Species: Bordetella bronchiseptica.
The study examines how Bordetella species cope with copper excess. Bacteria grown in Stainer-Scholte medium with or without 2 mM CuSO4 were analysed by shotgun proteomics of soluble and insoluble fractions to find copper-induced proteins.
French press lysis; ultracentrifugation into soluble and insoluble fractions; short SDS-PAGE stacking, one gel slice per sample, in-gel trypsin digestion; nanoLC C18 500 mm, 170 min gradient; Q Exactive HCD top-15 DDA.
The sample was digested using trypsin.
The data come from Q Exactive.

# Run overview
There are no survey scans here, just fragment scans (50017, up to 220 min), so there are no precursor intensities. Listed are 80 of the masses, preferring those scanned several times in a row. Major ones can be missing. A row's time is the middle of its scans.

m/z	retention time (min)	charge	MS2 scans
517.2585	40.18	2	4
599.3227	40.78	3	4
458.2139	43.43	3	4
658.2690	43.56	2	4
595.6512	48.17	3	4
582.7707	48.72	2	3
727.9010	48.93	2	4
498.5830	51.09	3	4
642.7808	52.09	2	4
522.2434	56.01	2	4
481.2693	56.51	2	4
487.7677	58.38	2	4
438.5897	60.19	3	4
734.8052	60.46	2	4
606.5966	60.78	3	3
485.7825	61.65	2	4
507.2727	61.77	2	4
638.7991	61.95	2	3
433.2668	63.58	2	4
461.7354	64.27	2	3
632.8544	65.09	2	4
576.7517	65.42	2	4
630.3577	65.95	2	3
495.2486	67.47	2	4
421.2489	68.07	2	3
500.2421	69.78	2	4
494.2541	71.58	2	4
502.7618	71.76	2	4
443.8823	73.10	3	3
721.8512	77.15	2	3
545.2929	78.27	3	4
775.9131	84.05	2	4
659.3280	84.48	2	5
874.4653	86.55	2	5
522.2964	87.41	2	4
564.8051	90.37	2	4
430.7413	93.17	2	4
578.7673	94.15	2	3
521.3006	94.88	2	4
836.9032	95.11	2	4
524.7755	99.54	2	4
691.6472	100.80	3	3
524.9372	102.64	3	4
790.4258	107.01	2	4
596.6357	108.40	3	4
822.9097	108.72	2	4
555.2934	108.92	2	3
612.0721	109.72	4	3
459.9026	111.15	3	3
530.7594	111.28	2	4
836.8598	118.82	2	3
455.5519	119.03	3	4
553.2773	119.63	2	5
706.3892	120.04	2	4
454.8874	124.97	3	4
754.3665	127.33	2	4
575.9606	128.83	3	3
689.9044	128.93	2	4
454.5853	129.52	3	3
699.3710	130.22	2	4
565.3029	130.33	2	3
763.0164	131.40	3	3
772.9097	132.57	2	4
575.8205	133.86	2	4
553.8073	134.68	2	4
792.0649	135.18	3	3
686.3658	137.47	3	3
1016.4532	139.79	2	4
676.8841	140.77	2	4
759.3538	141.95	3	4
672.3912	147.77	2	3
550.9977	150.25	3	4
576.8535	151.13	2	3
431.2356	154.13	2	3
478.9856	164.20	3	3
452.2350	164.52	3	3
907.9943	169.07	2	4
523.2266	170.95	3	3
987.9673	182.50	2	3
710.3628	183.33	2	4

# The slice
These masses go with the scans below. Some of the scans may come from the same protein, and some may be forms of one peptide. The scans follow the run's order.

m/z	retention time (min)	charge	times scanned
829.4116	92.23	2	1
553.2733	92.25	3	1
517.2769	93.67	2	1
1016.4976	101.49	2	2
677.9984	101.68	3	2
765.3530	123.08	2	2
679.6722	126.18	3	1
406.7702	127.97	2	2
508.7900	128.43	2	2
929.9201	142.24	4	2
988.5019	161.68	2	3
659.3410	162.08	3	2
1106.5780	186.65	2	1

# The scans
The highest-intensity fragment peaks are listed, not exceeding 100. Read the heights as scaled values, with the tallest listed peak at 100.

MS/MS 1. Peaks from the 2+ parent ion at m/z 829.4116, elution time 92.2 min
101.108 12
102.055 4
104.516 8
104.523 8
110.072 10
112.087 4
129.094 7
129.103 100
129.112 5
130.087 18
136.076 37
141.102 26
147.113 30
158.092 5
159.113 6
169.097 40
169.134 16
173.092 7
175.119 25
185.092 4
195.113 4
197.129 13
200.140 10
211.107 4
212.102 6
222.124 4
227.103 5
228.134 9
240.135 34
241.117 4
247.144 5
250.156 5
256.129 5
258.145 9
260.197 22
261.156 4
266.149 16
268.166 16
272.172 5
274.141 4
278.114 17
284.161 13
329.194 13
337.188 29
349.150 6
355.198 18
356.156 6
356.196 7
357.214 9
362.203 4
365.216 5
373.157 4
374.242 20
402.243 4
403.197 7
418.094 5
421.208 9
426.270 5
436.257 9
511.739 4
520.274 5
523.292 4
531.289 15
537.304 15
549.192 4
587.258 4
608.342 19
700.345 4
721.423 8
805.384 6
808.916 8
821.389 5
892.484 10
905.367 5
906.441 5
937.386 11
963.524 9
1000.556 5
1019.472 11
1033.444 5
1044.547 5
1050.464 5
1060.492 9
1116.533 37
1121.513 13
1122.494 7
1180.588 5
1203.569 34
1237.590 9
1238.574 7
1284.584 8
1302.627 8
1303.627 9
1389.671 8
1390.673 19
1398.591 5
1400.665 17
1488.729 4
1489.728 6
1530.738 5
Putative peptide: KEYGGC[Carbamidomethyl]AGNIAYNLK
How sure: 90%
Peak assignments:
a1: 101.108
immonium E: 102.055
y1-H2O: 129.103
y1-NH3: 130.087
immonium Y: 136.076
y1: 147.113
b2-H2O: 240.135
b2-NH3: 241.117
b2: 258.145
y2: 260.197
int YGG: 278.114
int AYN: 349.150
y3-NH3: 357.214
y3: 374.242
b3-H2O: 403.197
b3: 421.208
y4-NH3: 520.274
y4: 537.304
y5: 608.342
y6: 721.423
y8: 892.484
b9: 937.386
y9: 963.524
b10-NH3: 1033.444
b10: 1050.464
b11: 1121.513
y11: 1180.588
y12: 1237.590
b12: 1284.584
b13: 1398.591
y13: 1400.665

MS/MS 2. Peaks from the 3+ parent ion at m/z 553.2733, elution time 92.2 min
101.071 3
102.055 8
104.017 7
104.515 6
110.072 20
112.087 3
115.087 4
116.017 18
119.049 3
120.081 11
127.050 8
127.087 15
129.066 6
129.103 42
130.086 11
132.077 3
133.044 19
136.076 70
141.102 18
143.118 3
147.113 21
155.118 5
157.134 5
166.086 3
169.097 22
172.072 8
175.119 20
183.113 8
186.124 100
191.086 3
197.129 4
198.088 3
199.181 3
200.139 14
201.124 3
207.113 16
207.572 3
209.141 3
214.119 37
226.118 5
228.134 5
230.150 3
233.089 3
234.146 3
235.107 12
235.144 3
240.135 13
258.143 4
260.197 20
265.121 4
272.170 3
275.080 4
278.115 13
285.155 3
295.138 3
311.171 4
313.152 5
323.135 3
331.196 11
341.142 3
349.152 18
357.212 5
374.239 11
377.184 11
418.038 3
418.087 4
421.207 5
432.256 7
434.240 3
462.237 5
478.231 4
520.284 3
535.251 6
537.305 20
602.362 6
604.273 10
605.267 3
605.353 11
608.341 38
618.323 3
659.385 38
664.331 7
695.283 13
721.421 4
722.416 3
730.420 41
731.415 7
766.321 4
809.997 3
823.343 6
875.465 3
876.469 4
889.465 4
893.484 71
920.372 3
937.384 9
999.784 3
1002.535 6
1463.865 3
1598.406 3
The same neutral mass as scan 1, in a different charge state and at about the same time. Shared peaks include scan 1's b3, b9, y1, y2, y3, y4, y5 and y6.
Putative peptide: KEYGGC[Carbamidomethyl]AGNIAYNLK
How sure: 99%
Peak assignments:
immonium E: 102.055
y1-H2O: 129.103
y1-NH3: 130.086
immonium C(cam): 133.044
immonium Y: 136.076
y1: 147.113
a2: 230.150
b2-H2O: 240.135
b2: 258.143
y2: 260.197
int GGC[Carbamidomethyl]: 275.080
int YGG: 278.115
int GNI: 285.155
int AYN: 349.152
y3-NH3: 357.212
y3: 374.239
b3: 421.207
int NIAY: 462.237
b4: 478.231
b5: 535.251
y4: 537.305
y5: 608.341
b6: 695.283
y6: 721.421
b7: 766.321
b8: 823.343
y8-NH3: 875.465
b9: 937.384
Probably mixed in: NVYAGGIGTVR/2 at m/z 553.80, with y1 175.119, b2 214.119, b3 377.184, y4 432.256, y6 602.362, y7 659.385, y8 730.420, y9 893.484

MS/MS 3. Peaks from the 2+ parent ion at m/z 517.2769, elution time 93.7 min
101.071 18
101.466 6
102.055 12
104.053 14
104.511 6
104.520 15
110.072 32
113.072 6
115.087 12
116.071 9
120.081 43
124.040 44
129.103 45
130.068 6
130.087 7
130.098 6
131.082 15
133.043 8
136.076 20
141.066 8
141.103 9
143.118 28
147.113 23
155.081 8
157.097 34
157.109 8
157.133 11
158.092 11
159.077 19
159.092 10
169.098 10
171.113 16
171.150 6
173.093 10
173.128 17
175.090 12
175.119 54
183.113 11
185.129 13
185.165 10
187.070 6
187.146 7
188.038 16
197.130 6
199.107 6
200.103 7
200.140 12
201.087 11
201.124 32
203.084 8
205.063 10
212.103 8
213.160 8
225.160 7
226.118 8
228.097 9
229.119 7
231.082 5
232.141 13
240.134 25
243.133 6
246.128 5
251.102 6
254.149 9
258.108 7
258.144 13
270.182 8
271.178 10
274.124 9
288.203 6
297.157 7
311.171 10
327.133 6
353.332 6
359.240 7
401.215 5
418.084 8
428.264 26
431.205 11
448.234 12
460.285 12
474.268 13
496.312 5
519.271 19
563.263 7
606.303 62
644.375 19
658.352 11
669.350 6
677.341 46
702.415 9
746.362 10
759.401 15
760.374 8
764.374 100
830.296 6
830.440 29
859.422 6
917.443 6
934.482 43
Putative peptide: VGLSASAC[Carbamidomethyl]LR
How sure: 99%
Peak assignments:
a2: 129.103
immonium C(cam): 133.043
b2: 157.097
y1-H2O: 157.109
y1-NH3: 158.092
y1: 175.119
int GLS-H2O: 240.134
int GLS: 258.144
b3: 270.182
y2-NH3: 271.178
y2: 288.203
y3-NH3: 431.205
y3: 448.234
y4: 519.271
y5: 606.303
y6: 677.341
y7: 764.374
y9: 934.482

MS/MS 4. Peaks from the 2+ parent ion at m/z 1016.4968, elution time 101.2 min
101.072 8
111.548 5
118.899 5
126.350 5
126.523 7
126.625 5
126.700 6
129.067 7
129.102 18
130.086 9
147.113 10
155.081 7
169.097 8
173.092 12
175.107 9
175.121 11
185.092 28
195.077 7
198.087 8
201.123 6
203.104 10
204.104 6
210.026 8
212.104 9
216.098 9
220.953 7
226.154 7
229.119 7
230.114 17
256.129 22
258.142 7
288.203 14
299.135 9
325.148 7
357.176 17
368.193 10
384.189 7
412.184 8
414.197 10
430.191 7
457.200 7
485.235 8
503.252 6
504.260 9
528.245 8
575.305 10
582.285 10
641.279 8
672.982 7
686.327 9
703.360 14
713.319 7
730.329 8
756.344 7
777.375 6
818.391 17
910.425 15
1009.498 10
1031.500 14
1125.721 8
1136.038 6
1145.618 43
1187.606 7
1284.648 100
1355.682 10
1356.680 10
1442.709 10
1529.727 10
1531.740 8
Putative peptide: TTATQSSAPGVNVDQAEVEK
How sure: 99%
Peak assignments:
immonium Q: 101.072
y1-H2O: 129.102
y1-NH3: 130.086
y1: 147.113
int PG: 155.081
int AP: 169.097
int TA: 173.092
a2: 175.107
b2-H2O: 185.092
int QS-H2O: 198.087
int EV-CO: 201.123
b2: 203.104
int TQ-H2O: 212.104
int QS: 216.098
int EV: 229.119
int TQ: 230.114
b3-H2O: 256.129
y2-H2O: 258.142
b4-H2O: 357.176
int PGVN: 368.193
int VDQA: 414.197
b5-H2O: 485.235
b5: 503.252
y4: 504.260
y5: 575.305
int PGVNVD: 582.285
y6-NH3: 686.327
y6: 703.360
b8-H2O: 730.329
y7: 818.391
y9: 1031.500
y11: 1187.606
y12: 1284.648
y13: 1355.682
y13 isotope: 1356.680
y14: 1442.709
y15: 1529.727

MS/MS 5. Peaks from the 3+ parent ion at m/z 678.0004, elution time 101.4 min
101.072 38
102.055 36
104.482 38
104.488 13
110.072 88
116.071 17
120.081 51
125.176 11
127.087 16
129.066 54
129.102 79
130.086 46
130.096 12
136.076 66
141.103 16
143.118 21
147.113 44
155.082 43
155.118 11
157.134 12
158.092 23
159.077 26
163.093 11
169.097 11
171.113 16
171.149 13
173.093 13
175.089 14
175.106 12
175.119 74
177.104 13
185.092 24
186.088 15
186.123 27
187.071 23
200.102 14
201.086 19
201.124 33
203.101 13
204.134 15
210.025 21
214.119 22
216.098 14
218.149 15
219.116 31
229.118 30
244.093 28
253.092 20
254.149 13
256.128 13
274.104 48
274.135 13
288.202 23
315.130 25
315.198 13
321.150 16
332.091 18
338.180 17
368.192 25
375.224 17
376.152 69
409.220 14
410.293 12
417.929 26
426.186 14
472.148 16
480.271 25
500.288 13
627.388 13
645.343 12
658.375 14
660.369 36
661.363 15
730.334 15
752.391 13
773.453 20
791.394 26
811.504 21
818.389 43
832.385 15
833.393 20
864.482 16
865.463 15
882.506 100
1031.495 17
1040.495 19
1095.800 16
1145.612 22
Same neutral mass as scan 4, at another charge and at about the same time. The peaks in common include scan 4's b2, y1, y7 and y9.
Putative peptide: TTATQSSAPGVNVDQAEVEK
How sure: 90%
Peak assignments:
immonium Q: 101.072
immonium E: 102.055
y1-H2O: 129.102
y1-NH3: 130.086
y1: 147.113
a2: 175.106
b2-H2O: 185.092
b2: 203.101
b3-H2O: 256.128
b3: 274.135
y3: 375.224
b8-H2O: 730.334
y7: 818.389
y9: 1031.495

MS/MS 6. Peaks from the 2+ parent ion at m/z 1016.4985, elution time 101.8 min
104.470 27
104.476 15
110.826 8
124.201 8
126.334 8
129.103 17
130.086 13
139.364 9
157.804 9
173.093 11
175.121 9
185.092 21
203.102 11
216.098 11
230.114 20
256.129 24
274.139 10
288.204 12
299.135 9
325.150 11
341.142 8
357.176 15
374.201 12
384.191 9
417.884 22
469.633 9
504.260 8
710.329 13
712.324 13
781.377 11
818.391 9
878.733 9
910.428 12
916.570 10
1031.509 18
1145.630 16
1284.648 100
Same neutral mass as scan 5, in a different charge state and at about the same time. Recurring here: that scan's b2, b3, y7 and y9.
Putative peptide: TTATQSSAPGVNVDQAEVEK
How sure: 90%
Peak assignments:
y1-H2O: 129.103
y1-NH3: 130.086
int TA: 173.093
b2-H2O: 185.092
b2: 203.102
int QS: 216.098
int TQ: 230.114
b3-H2O: 256.129
b3: 274.139
b4-H2O: 357.176
y4: 504.260
y7: 818.391
y9: 1031.509
y12: 1284.648

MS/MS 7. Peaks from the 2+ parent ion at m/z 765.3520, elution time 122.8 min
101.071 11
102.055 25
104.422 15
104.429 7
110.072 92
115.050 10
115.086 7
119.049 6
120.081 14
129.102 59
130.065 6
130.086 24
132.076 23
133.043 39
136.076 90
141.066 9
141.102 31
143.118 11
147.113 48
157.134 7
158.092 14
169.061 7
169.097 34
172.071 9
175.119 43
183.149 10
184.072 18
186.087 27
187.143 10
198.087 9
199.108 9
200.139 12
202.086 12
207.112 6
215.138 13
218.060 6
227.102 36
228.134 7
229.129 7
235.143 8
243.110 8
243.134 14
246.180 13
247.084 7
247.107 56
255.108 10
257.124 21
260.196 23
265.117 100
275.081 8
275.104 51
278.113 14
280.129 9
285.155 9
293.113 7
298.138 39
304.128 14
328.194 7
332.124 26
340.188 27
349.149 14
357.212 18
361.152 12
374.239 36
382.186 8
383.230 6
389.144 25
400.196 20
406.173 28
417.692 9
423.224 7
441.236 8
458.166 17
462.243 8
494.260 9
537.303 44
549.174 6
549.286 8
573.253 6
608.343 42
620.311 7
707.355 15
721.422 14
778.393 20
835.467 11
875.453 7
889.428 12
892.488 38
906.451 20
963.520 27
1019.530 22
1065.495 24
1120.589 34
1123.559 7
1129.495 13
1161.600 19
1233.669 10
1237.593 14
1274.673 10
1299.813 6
Relative to scan 2, this peptide measures about 128.11 Da lighter. Shared peaks include scan 2's y1, y2, y3, y4, y5 and y6.
Putative peptide: EYGGC[Carbamidomethyl]AGNIAYNLK
How sure: 90%
Peak assignments:
a1: 102.055
y1-H2O: 129.102
y1-NH3: 130.086
immonium C(cam): 133.043
immonium Y: 136.076
y1: 147.113
int AGN: 243.110
y2: 260.196
a2: 265.117
int GGC[Carbamidomethyl]: 275.081
b2-H2O: 275.104
int YGG: 278.113
int GNI: 285.155
b2: 293.113
b3-H2O: 332.124
int AYN: 349.149
y3-NH3: 357.212
y3: 374.239
b4-H2O: 389.144
y4: 537.303
b5-H2O: 549.174
y5: 608.343
y6: 721.422
y7: 835.467
y8-NH3: 875.453
y8: 892.488
y9: 963.520
y10: 1123.559
y12: 1237.593
Probably mixed in: APELTLQASASSEVK/2 at m/z 765.90, with b2 169.097, y2 246.180, b3 298.138, y5 549.286, y7 707.355, y8 778.393, y9 906.451, y10 1019.530, y11 1120.589, y12 1233.669

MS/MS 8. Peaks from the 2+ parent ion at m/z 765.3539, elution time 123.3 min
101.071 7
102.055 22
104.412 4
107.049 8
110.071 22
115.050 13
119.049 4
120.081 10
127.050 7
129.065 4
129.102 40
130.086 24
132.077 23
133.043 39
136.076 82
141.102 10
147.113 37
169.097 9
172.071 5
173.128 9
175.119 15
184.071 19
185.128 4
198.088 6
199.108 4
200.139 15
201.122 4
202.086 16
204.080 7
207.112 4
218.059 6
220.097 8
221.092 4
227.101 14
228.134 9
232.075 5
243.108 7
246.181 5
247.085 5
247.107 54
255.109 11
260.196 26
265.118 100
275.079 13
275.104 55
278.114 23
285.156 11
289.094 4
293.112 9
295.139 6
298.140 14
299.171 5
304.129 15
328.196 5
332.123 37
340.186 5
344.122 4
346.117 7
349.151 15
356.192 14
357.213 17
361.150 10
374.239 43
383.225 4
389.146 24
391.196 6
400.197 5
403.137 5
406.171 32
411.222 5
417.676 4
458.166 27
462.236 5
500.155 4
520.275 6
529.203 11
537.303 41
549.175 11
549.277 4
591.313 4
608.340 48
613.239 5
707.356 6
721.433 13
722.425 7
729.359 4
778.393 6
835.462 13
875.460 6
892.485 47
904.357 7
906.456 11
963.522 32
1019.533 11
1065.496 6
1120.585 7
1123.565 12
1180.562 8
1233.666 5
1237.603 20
Same precursor as scan 7. The peaks in common include that scan's y4, y5, y6, y7, y8, y9, y10 and y12.
Putative peptide: EYGGC[Carbamidomethyl]AGNIAYNLK
How sure: 99%
Peak assignments:
int AG-CO: 101.071
a1: 102.055
int GG: 115.050
int AG: 129.065
y1-H2O: 129.102
y1-NH3: 130.086
immonium C(cam): 133.043
immonium Y: 136.076
y1: 147.113
int GN: 172.071
int IA: 185.128
int NI-CO: 200.139
int C[Carbamidomethyl]A-CO: 204.080
int GC[Carbamidomethyl]: 218.059
int YG: 221.092
int NI: 228.134
int C[Carbamidomethyl]A: 232.075
int AGN: 243.108
y2: 260.196
a2: 265.118
int GGC[Carbamidomethyl]: 275.079
b2-H2O: 275.104
int YN: 278.114
int GNI: 285.156
int GC[Carbamidomethyl]A: 289.094
b2: 293.112
int NIA: 299.171
b3-H2O: 332.123
int GGC[Carbamidomethyl]A: 346.117
int AYN: 349.151
int AGNI: 356.192
y3-NH3: 357.213
y3: 374.239
b4-H2O: 389.146
int YNL: 391.196
int C[Carbamidomethyl]AGN: 403.137
int NIAY: 462.236
y4-NH3: 520.275
y4: 537.303
b5-H2O: 549.175
y5-NH3: 591.313
y5: 608.340
y6: 721.433
y7: 835.462
y8-NH3: 875.460
y8: 892.485
b9-H2O: 904.357
y9: 963.522
y10: 1123.565
y11: 1180.562
y12: 1237.603
Probably mixed in: APELTLQASASSEVK/2 at m/z 765.90, with b2 169.097, y2 246.181, b3 298.140, b4 411.222, y7 707.356, y8 778.393, y9 906.456, y10 1019.533, y11 1120.585, y12 1233.666

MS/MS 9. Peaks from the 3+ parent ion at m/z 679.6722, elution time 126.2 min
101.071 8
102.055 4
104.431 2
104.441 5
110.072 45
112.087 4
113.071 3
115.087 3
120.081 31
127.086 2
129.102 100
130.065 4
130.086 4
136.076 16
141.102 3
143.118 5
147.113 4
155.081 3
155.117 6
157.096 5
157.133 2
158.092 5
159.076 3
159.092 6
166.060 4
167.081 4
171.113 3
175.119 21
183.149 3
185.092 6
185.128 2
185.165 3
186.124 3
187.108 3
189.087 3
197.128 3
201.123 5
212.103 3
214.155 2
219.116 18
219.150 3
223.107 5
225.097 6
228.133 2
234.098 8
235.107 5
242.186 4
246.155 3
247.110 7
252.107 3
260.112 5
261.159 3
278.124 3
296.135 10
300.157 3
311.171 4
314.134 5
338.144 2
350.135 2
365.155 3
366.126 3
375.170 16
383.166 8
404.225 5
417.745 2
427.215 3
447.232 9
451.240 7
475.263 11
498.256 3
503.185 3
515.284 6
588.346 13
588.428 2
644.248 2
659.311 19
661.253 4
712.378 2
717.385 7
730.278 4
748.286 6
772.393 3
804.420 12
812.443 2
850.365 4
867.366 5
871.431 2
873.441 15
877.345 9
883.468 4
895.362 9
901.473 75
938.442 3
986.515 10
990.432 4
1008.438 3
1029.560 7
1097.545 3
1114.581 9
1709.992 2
Putative peptide: GTHSYDSFIKPSELAASAR
How sure: 99%
Peak assignments:
immonium E: 102.055
immonium H: 110.072
immonium R-NH3: 112.087
immonium F: 120.081
immonium Y: 136.076
int PS-CO: 157.096
int LA-CO: 157.133
y1-NH3: 158.092
b2: 159.076
int PS-H2O: 167.081
y1: 175.119
int PS: 185.092
int LA: 185.128
int HS: 225.097
int SF: 235.107
int IK: 242.186
y2: 246.155
int FI: 261.159
b3-H2O: 278.124
b3: 296.135
int PSE: 314.134
int DSF: 350.135
b4-H2O: 365.155
int SYD: 366.126
b4: 383.166
y4: 404.225
int PSEL: 427.215
y9++: 451.240
y5: 475.263
int PSELA: 498.256
int HSYD: 503.185
y10++: 515.284
y6: 588.346
b6: 661.253
y7: 717.385
b7-H2O: 730.278
b7: 748.286
y8: 804.420
a8: 867.366
y16++: 871.431
b8-H2O: 877.345
y9-H2O: 883.468
b8: 895.362
y9: 901.473
b9-H2O: 990.432
b9: 1008.438
y10: 1029.560

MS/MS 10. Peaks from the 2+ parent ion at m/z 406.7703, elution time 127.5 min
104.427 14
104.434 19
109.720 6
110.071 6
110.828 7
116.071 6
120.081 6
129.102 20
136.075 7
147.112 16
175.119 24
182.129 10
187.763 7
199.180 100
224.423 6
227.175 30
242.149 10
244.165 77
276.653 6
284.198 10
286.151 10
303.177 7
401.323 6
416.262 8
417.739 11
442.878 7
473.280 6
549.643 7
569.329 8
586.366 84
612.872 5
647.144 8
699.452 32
Putative peptide: ILGILQR
How sure: 99%
Peak assignments:
y1: 175.119
a2: 199.180
b2: 227.175
int LQ: 242.149
b3: 284.198
y2-NH3: 286.151
y2: 303.177
y3: 416.262
y5: 586.366
y6: 699.452

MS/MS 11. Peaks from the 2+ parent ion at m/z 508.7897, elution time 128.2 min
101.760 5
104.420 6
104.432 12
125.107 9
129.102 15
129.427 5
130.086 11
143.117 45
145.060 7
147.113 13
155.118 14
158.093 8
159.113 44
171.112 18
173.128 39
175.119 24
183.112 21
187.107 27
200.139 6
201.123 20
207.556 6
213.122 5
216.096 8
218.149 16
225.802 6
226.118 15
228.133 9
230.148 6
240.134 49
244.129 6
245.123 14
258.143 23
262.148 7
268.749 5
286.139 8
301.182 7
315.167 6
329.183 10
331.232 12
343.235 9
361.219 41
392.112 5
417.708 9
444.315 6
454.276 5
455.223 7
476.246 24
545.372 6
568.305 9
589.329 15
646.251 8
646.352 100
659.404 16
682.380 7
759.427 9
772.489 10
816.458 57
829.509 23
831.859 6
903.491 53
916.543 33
Putative peptide: LSGLGIDVSR
How sure: 99%
Peak assignments:
int GL-CO: 143.117
int SG: 145.060
y1-NH3: 158.093
int VS-CO: 159.113
int GL: 171.112
a2: 173.128
y1: 175.119
b2-H2O: 183.112
int VS: 187.107
b2: 201.123
int GLG: 228.133
a3: 230.148
b3-H2O: 240.134
y2-NH3: 245.123
b3: 258.143
y2: 262.148
int GID: 286.139
y6-NH3++: 315.167
y3: 361.219
y4: 476.246
y5: 589.329
y6: 646.352
y8: 816.458
y9: 903.491

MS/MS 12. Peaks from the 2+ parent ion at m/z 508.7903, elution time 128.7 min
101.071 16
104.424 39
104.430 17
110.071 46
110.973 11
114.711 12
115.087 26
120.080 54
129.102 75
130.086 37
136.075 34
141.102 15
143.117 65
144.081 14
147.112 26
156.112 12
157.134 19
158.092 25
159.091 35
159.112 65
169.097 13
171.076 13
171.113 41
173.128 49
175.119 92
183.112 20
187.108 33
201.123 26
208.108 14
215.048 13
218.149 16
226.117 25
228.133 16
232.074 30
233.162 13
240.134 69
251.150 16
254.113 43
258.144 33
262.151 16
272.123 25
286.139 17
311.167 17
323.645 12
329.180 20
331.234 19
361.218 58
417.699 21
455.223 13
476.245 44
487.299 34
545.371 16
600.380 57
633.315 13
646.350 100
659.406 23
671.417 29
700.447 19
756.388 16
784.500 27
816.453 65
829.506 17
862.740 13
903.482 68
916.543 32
Same precursor as scan 11. The peaks in common include that scan's b3, y1, y2, y3, y4, y6, y8 and y9.
Putative peptide: LSGLGIDVSR
How sure: 99%
Peak assignments:
y1-NH3: 158.092
a2: 173.128
y1: 175.119
b2-H2O: 183.112
b2: 201.123
int GLG: 228.133
b3-H2O: 240.134
b3: 258.144
y2: 262.151
int GID: 286.139
y3: 361.218
y4: 476.245
y6: 646.350
y8: 816.453
y9: 903.482

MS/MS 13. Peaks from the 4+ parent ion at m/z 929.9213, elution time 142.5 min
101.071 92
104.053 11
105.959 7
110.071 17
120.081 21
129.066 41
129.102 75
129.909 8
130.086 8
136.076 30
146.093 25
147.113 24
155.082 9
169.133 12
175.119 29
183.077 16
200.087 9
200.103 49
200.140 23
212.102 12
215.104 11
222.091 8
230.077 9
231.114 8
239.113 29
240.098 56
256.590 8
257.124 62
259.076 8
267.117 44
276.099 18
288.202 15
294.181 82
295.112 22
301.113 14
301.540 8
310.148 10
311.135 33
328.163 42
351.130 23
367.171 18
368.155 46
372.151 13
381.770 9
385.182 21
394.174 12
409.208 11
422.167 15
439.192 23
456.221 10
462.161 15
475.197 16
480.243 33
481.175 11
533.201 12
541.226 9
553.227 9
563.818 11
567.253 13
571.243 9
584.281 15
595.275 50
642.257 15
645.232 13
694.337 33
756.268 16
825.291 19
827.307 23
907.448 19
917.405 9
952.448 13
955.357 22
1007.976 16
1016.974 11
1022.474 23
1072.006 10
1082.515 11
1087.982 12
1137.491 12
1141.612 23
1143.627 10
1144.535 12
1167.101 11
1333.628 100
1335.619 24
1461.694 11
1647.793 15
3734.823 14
Putative peptide: no peptide assigned

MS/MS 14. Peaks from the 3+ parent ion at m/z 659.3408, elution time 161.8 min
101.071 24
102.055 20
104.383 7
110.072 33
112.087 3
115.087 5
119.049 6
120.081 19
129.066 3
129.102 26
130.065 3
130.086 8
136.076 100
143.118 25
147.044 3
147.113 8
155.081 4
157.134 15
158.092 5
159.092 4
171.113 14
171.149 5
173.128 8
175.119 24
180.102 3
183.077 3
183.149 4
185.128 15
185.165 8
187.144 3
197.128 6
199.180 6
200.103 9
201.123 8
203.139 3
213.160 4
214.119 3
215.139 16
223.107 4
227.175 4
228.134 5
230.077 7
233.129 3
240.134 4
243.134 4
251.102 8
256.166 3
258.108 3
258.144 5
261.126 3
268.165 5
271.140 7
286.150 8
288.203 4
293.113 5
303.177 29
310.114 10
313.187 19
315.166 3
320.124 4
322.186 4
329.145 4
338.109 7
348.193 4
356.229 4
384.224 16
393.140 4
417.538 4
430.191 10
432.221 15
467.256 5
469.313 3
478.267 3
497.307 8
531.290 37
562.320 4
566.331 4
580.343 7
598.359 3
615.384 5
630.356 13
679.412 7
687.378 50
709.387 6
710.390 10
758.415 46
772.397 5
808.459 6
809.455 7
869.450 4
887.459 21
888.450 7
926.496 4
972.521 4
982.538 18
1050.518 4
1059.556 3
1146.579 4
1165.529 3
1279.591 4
Putative peptide: LAQALTVNDYEAGVVEQR
How sure: 99%
Peak assignments:
immonium Q: 101.071
immonium E: 102.055
immonium R-NH3: 112.087
int AG: 129.066
immonium Y: 136.076
a2: 157.134
y1-NH3: 158.092
int TV-CO: 173.128
y1: 175.119
b2: 185.128
int LT-CO: 187.144
int LT-H2O: 197.128
int AQ: 200.103
int TV: 201.123
int VN: 214.119
int LT: 215.139
int AGV: 228.134
int ND: 230.077
int GVV: 256.166
int EQ: 258.108
int AQA: 271.140
y2-NH3: 286.150
int YE: 293.113
y2: 303.177
b3: 313.187
int TVN: 315.166
int VND: 329.145
a4: 356.229
b4: 384.224
int NDY: 393.140
int TVND: 430.191
y3: 432.221
a5: 469.313
b5: 497.307
y4: 531.290
b6-H2O: 580.343
b6: 598.359
y5: 630.356
b7-H2O: 679.412
y6: 687.378
y7: 758.415
y8-H2O: 869.450
y8: 887.459
b9: 926.496
y9: 1050.518
y11: 1279.591

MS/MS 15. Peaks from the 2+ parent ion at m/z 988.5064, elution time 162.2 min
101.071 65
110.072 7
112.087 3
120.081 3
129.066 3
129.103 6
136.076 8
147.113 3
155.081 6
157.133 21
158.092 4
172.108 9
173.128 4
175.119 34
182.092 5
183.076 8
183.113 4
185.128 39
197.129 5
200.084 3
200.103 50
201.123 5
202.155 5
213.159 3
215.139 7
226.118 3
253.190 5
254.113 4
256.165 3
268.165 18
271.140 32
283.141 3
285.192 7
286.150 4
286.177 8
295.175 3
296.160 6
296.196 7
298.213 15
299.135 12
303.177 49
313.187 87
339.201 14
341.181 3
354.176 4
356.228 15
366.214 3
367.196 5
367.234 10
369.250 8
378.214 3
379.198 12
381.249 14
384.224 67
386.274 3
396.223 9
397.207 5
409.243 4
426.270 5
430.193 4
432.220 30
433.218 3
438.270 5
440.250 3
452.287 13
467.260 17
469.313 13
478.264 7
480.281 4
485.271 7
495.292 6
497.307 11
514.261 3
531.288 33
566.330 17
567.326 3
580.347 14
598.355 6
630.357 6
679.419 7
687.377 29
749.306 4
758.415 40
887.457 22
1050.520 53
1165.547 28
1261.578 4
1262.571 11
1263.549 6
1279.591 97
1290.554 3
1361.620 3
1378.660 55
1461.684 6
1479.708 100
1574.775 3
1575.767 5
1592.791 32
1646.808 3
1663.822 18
The same neutral mass as scan 14, at another charge and at about the same time. The peaks in common include scan 14's y3, y4, y5, y6, y7, y8, y9 and y11.
Putative peptide: LAQALTVNDYEAGVVEQR
How sure: 99%
Peak assignments:
immonium Q: 101.071
immonium R-NH3: 112.087
int AG: 129.066
immonium Y: 136.076
a2: 157.133
y1-NH3: 158.092
int AQ-CO: 172.108
int TV-CO: 173.128
y1: 175.119
int TV-H2O: 183.113
b2: 185.128
int LT-H2O: 197.129
int AQ: 200.103
int TV: 201.123
int LT: 215.139
int GVV: 256.165
int ALT-H2O: 268.165
int AQA: 271.140
a3: 285.192
y2-NH3: 286.150
int ALT: 286.177
b3-H2O: 295.175
b3-NH3: 296.160
y2: 303.177
b3: 313.187
a4: 356.228
b4-H2O: 366.214
b4-NH3: 367.196
b4: 384.224
int TVND: 430.193
y3: 432.220
a5: 469.313
b5-NH3: 480.281
b5: 497.307
y4-NH3: 514.261
y4: 531.288
b6-H2O: 580.347
b6: 598.355
y5: 630.357
b7-H2O: 679.419
y6: 687.377
y7: 758.415
y8: 887.457
y9: 1050.520
y10: 1165.547
y11-H2O: 1261.578
y11-NH3: 1262.571
y11: 1279.591
y12: 1378.660
y13-H2O: 1461.684
y13: 1479.708
y14-H2O: 1574.775
y14-NH3: 1575.767
y14: 1592.791
y15-NH3: 1646.808
y15: 1663.822

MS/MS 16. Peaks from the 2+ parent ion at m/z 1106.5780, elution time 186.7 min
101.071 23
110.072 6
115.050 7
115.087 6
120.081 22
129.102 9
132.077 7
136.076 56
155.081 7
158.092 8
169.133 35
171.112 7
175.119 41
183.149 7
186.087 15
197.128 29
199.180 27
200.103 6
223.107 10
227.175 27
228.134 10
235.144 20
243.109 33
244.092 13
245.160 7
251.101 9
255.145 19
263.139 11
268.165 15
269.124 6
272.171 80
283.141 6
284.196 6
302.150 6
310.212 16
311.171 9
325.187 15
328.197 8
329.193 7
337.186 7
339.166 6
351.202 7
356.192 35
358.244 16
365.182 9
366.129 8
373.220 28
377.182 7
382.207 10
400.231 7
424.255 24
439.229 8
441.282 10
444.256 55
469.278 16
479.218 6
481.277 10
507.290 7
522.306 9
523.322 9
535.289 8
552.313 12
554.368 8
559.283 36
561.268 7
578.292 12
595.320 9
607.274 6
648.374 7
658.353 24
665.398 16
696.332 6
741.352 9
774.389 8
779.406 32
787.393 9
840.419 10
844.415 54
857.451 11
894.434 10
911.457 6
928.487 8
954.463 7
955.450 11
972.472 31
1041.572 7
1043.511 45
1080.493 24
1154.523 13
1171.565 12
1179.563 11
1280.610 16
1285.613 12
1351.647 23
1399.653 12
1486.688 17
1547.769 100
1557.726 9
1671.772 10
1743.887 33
Putative peptide: LLGGQPVPVATVGEDAGEYLAR
How sure: 90%
Peak assignments:
immonium Q: 101.071
immonium Y: 136.076
y1-NH3: 158.092
y1: 175.119
a2: 199.180
b2: 227.175
int LGG: 228.134
int GGQ: 243.109
int DAG: 244.092
int PVA: 268.165
int GQP: 283.141
b3: 284.196
int QPV: 325.187
int LGGQ: 356.192
int GQPV: 382.207
a5: 441.282
b5: 469.278
y4: 522.306
b7-NH3: 648.374
b7: 665.398
y15++: 774.389
y7: 779.406
y8: 894.434
y10: 1080.493
y11: 1179.563
y12: 1280.610
y13: 1351.647
y15: 1547.769
y17: 1743.887
Probably mixed in: YVNGPLNVALSYDQLNASNNQAQGEVDATPR/3 at m/z 1106.87, with b2 263.139, y2 272.171, y3 373.220, b3 377.182, y4 444.256, y5 559.283, y6 658.353, y7 787.393, y8 844.415, b8 857.451, b9 928.487, y9 972.472, b10 1041.572, y10 1043.511, y11 1171.565, y12 1285.613, y13 1399.653, y14 1486.688, y15 1557.726, y16 1671.772

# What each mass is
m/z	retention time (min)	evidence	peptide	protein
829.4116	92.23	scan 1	KEYGGC[Carbamidomethyl]AGNIAYNLK	Carbohydrate kinase (A0A0H3LQU6)
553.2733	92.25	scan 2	KEYGGC[Carbamidomethyl]AGNIAYNLK	Carbohydrate kinase (A0A0H3LQU6)
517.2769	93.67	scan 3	VGLSASAC[Carbamidomethyl]LR	Winged helix-turn-helix DNA-binding protein (A0ABR4RCZ8)
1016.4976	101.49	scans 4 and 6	TTATQSSAPGVNVDQAEVEK	ubiG
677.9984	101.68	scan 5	TTATQSSAPGVNVDQAEVEK	ubiG
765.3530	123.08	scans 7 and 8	EYGGC[Carbamidomethyl]AGNIAYNLK	Carbohydrate kinase (A0A0H3LQU6)
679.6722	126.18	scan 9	GTHSYDSFIKPSELAASAR	ubiG
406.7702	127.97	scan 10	ILGILQR	Winged helix-turn-helix DNA-binding protein (A0ABR4RCZ8)
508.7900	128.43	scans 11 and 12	LSGLGIDVSR	Carbohydrate kinase (A0A0H3LQU6)
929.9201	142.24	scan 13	unknown	-
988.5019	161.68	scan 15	LAQALTVNDYEAGVVEQR	Carbohydrate kinase (A0A0H3LQU6)
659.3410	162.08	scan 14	LAQALTVNDYEAGVVEQR	Carbohydrate kinase (A0A0H3LQU6)
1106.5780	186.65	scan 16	LLGGQPVPVATVGEDAGEYLAR	Carbohydrate kinase (A0A0H3LQU6)

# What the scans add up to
- Scans 1, 2, 7, 8, 11, 12, 14, 15 and 16: 5 peptides of Carbohydrate kinase (BB4386, A0A0H3LQU6). These scans cover residues 46-92 and 185-202 of its 313 residues.
- Scans 3 and 10: 2 peptides of Winged helix-turn-helix DNA-binding protein (L490_1975, A0ABR4RCZ8). These scans cover residues 10-16 and 29-38 of its 157 residues.
- Scans 4, 5, 6 and 9: 2 peptides of Ubiquinone biosynthesis O-methyltransferase (ubiG, Q7WGT9). These scans cover residues 2-21 and 186-204 of its 241 residues.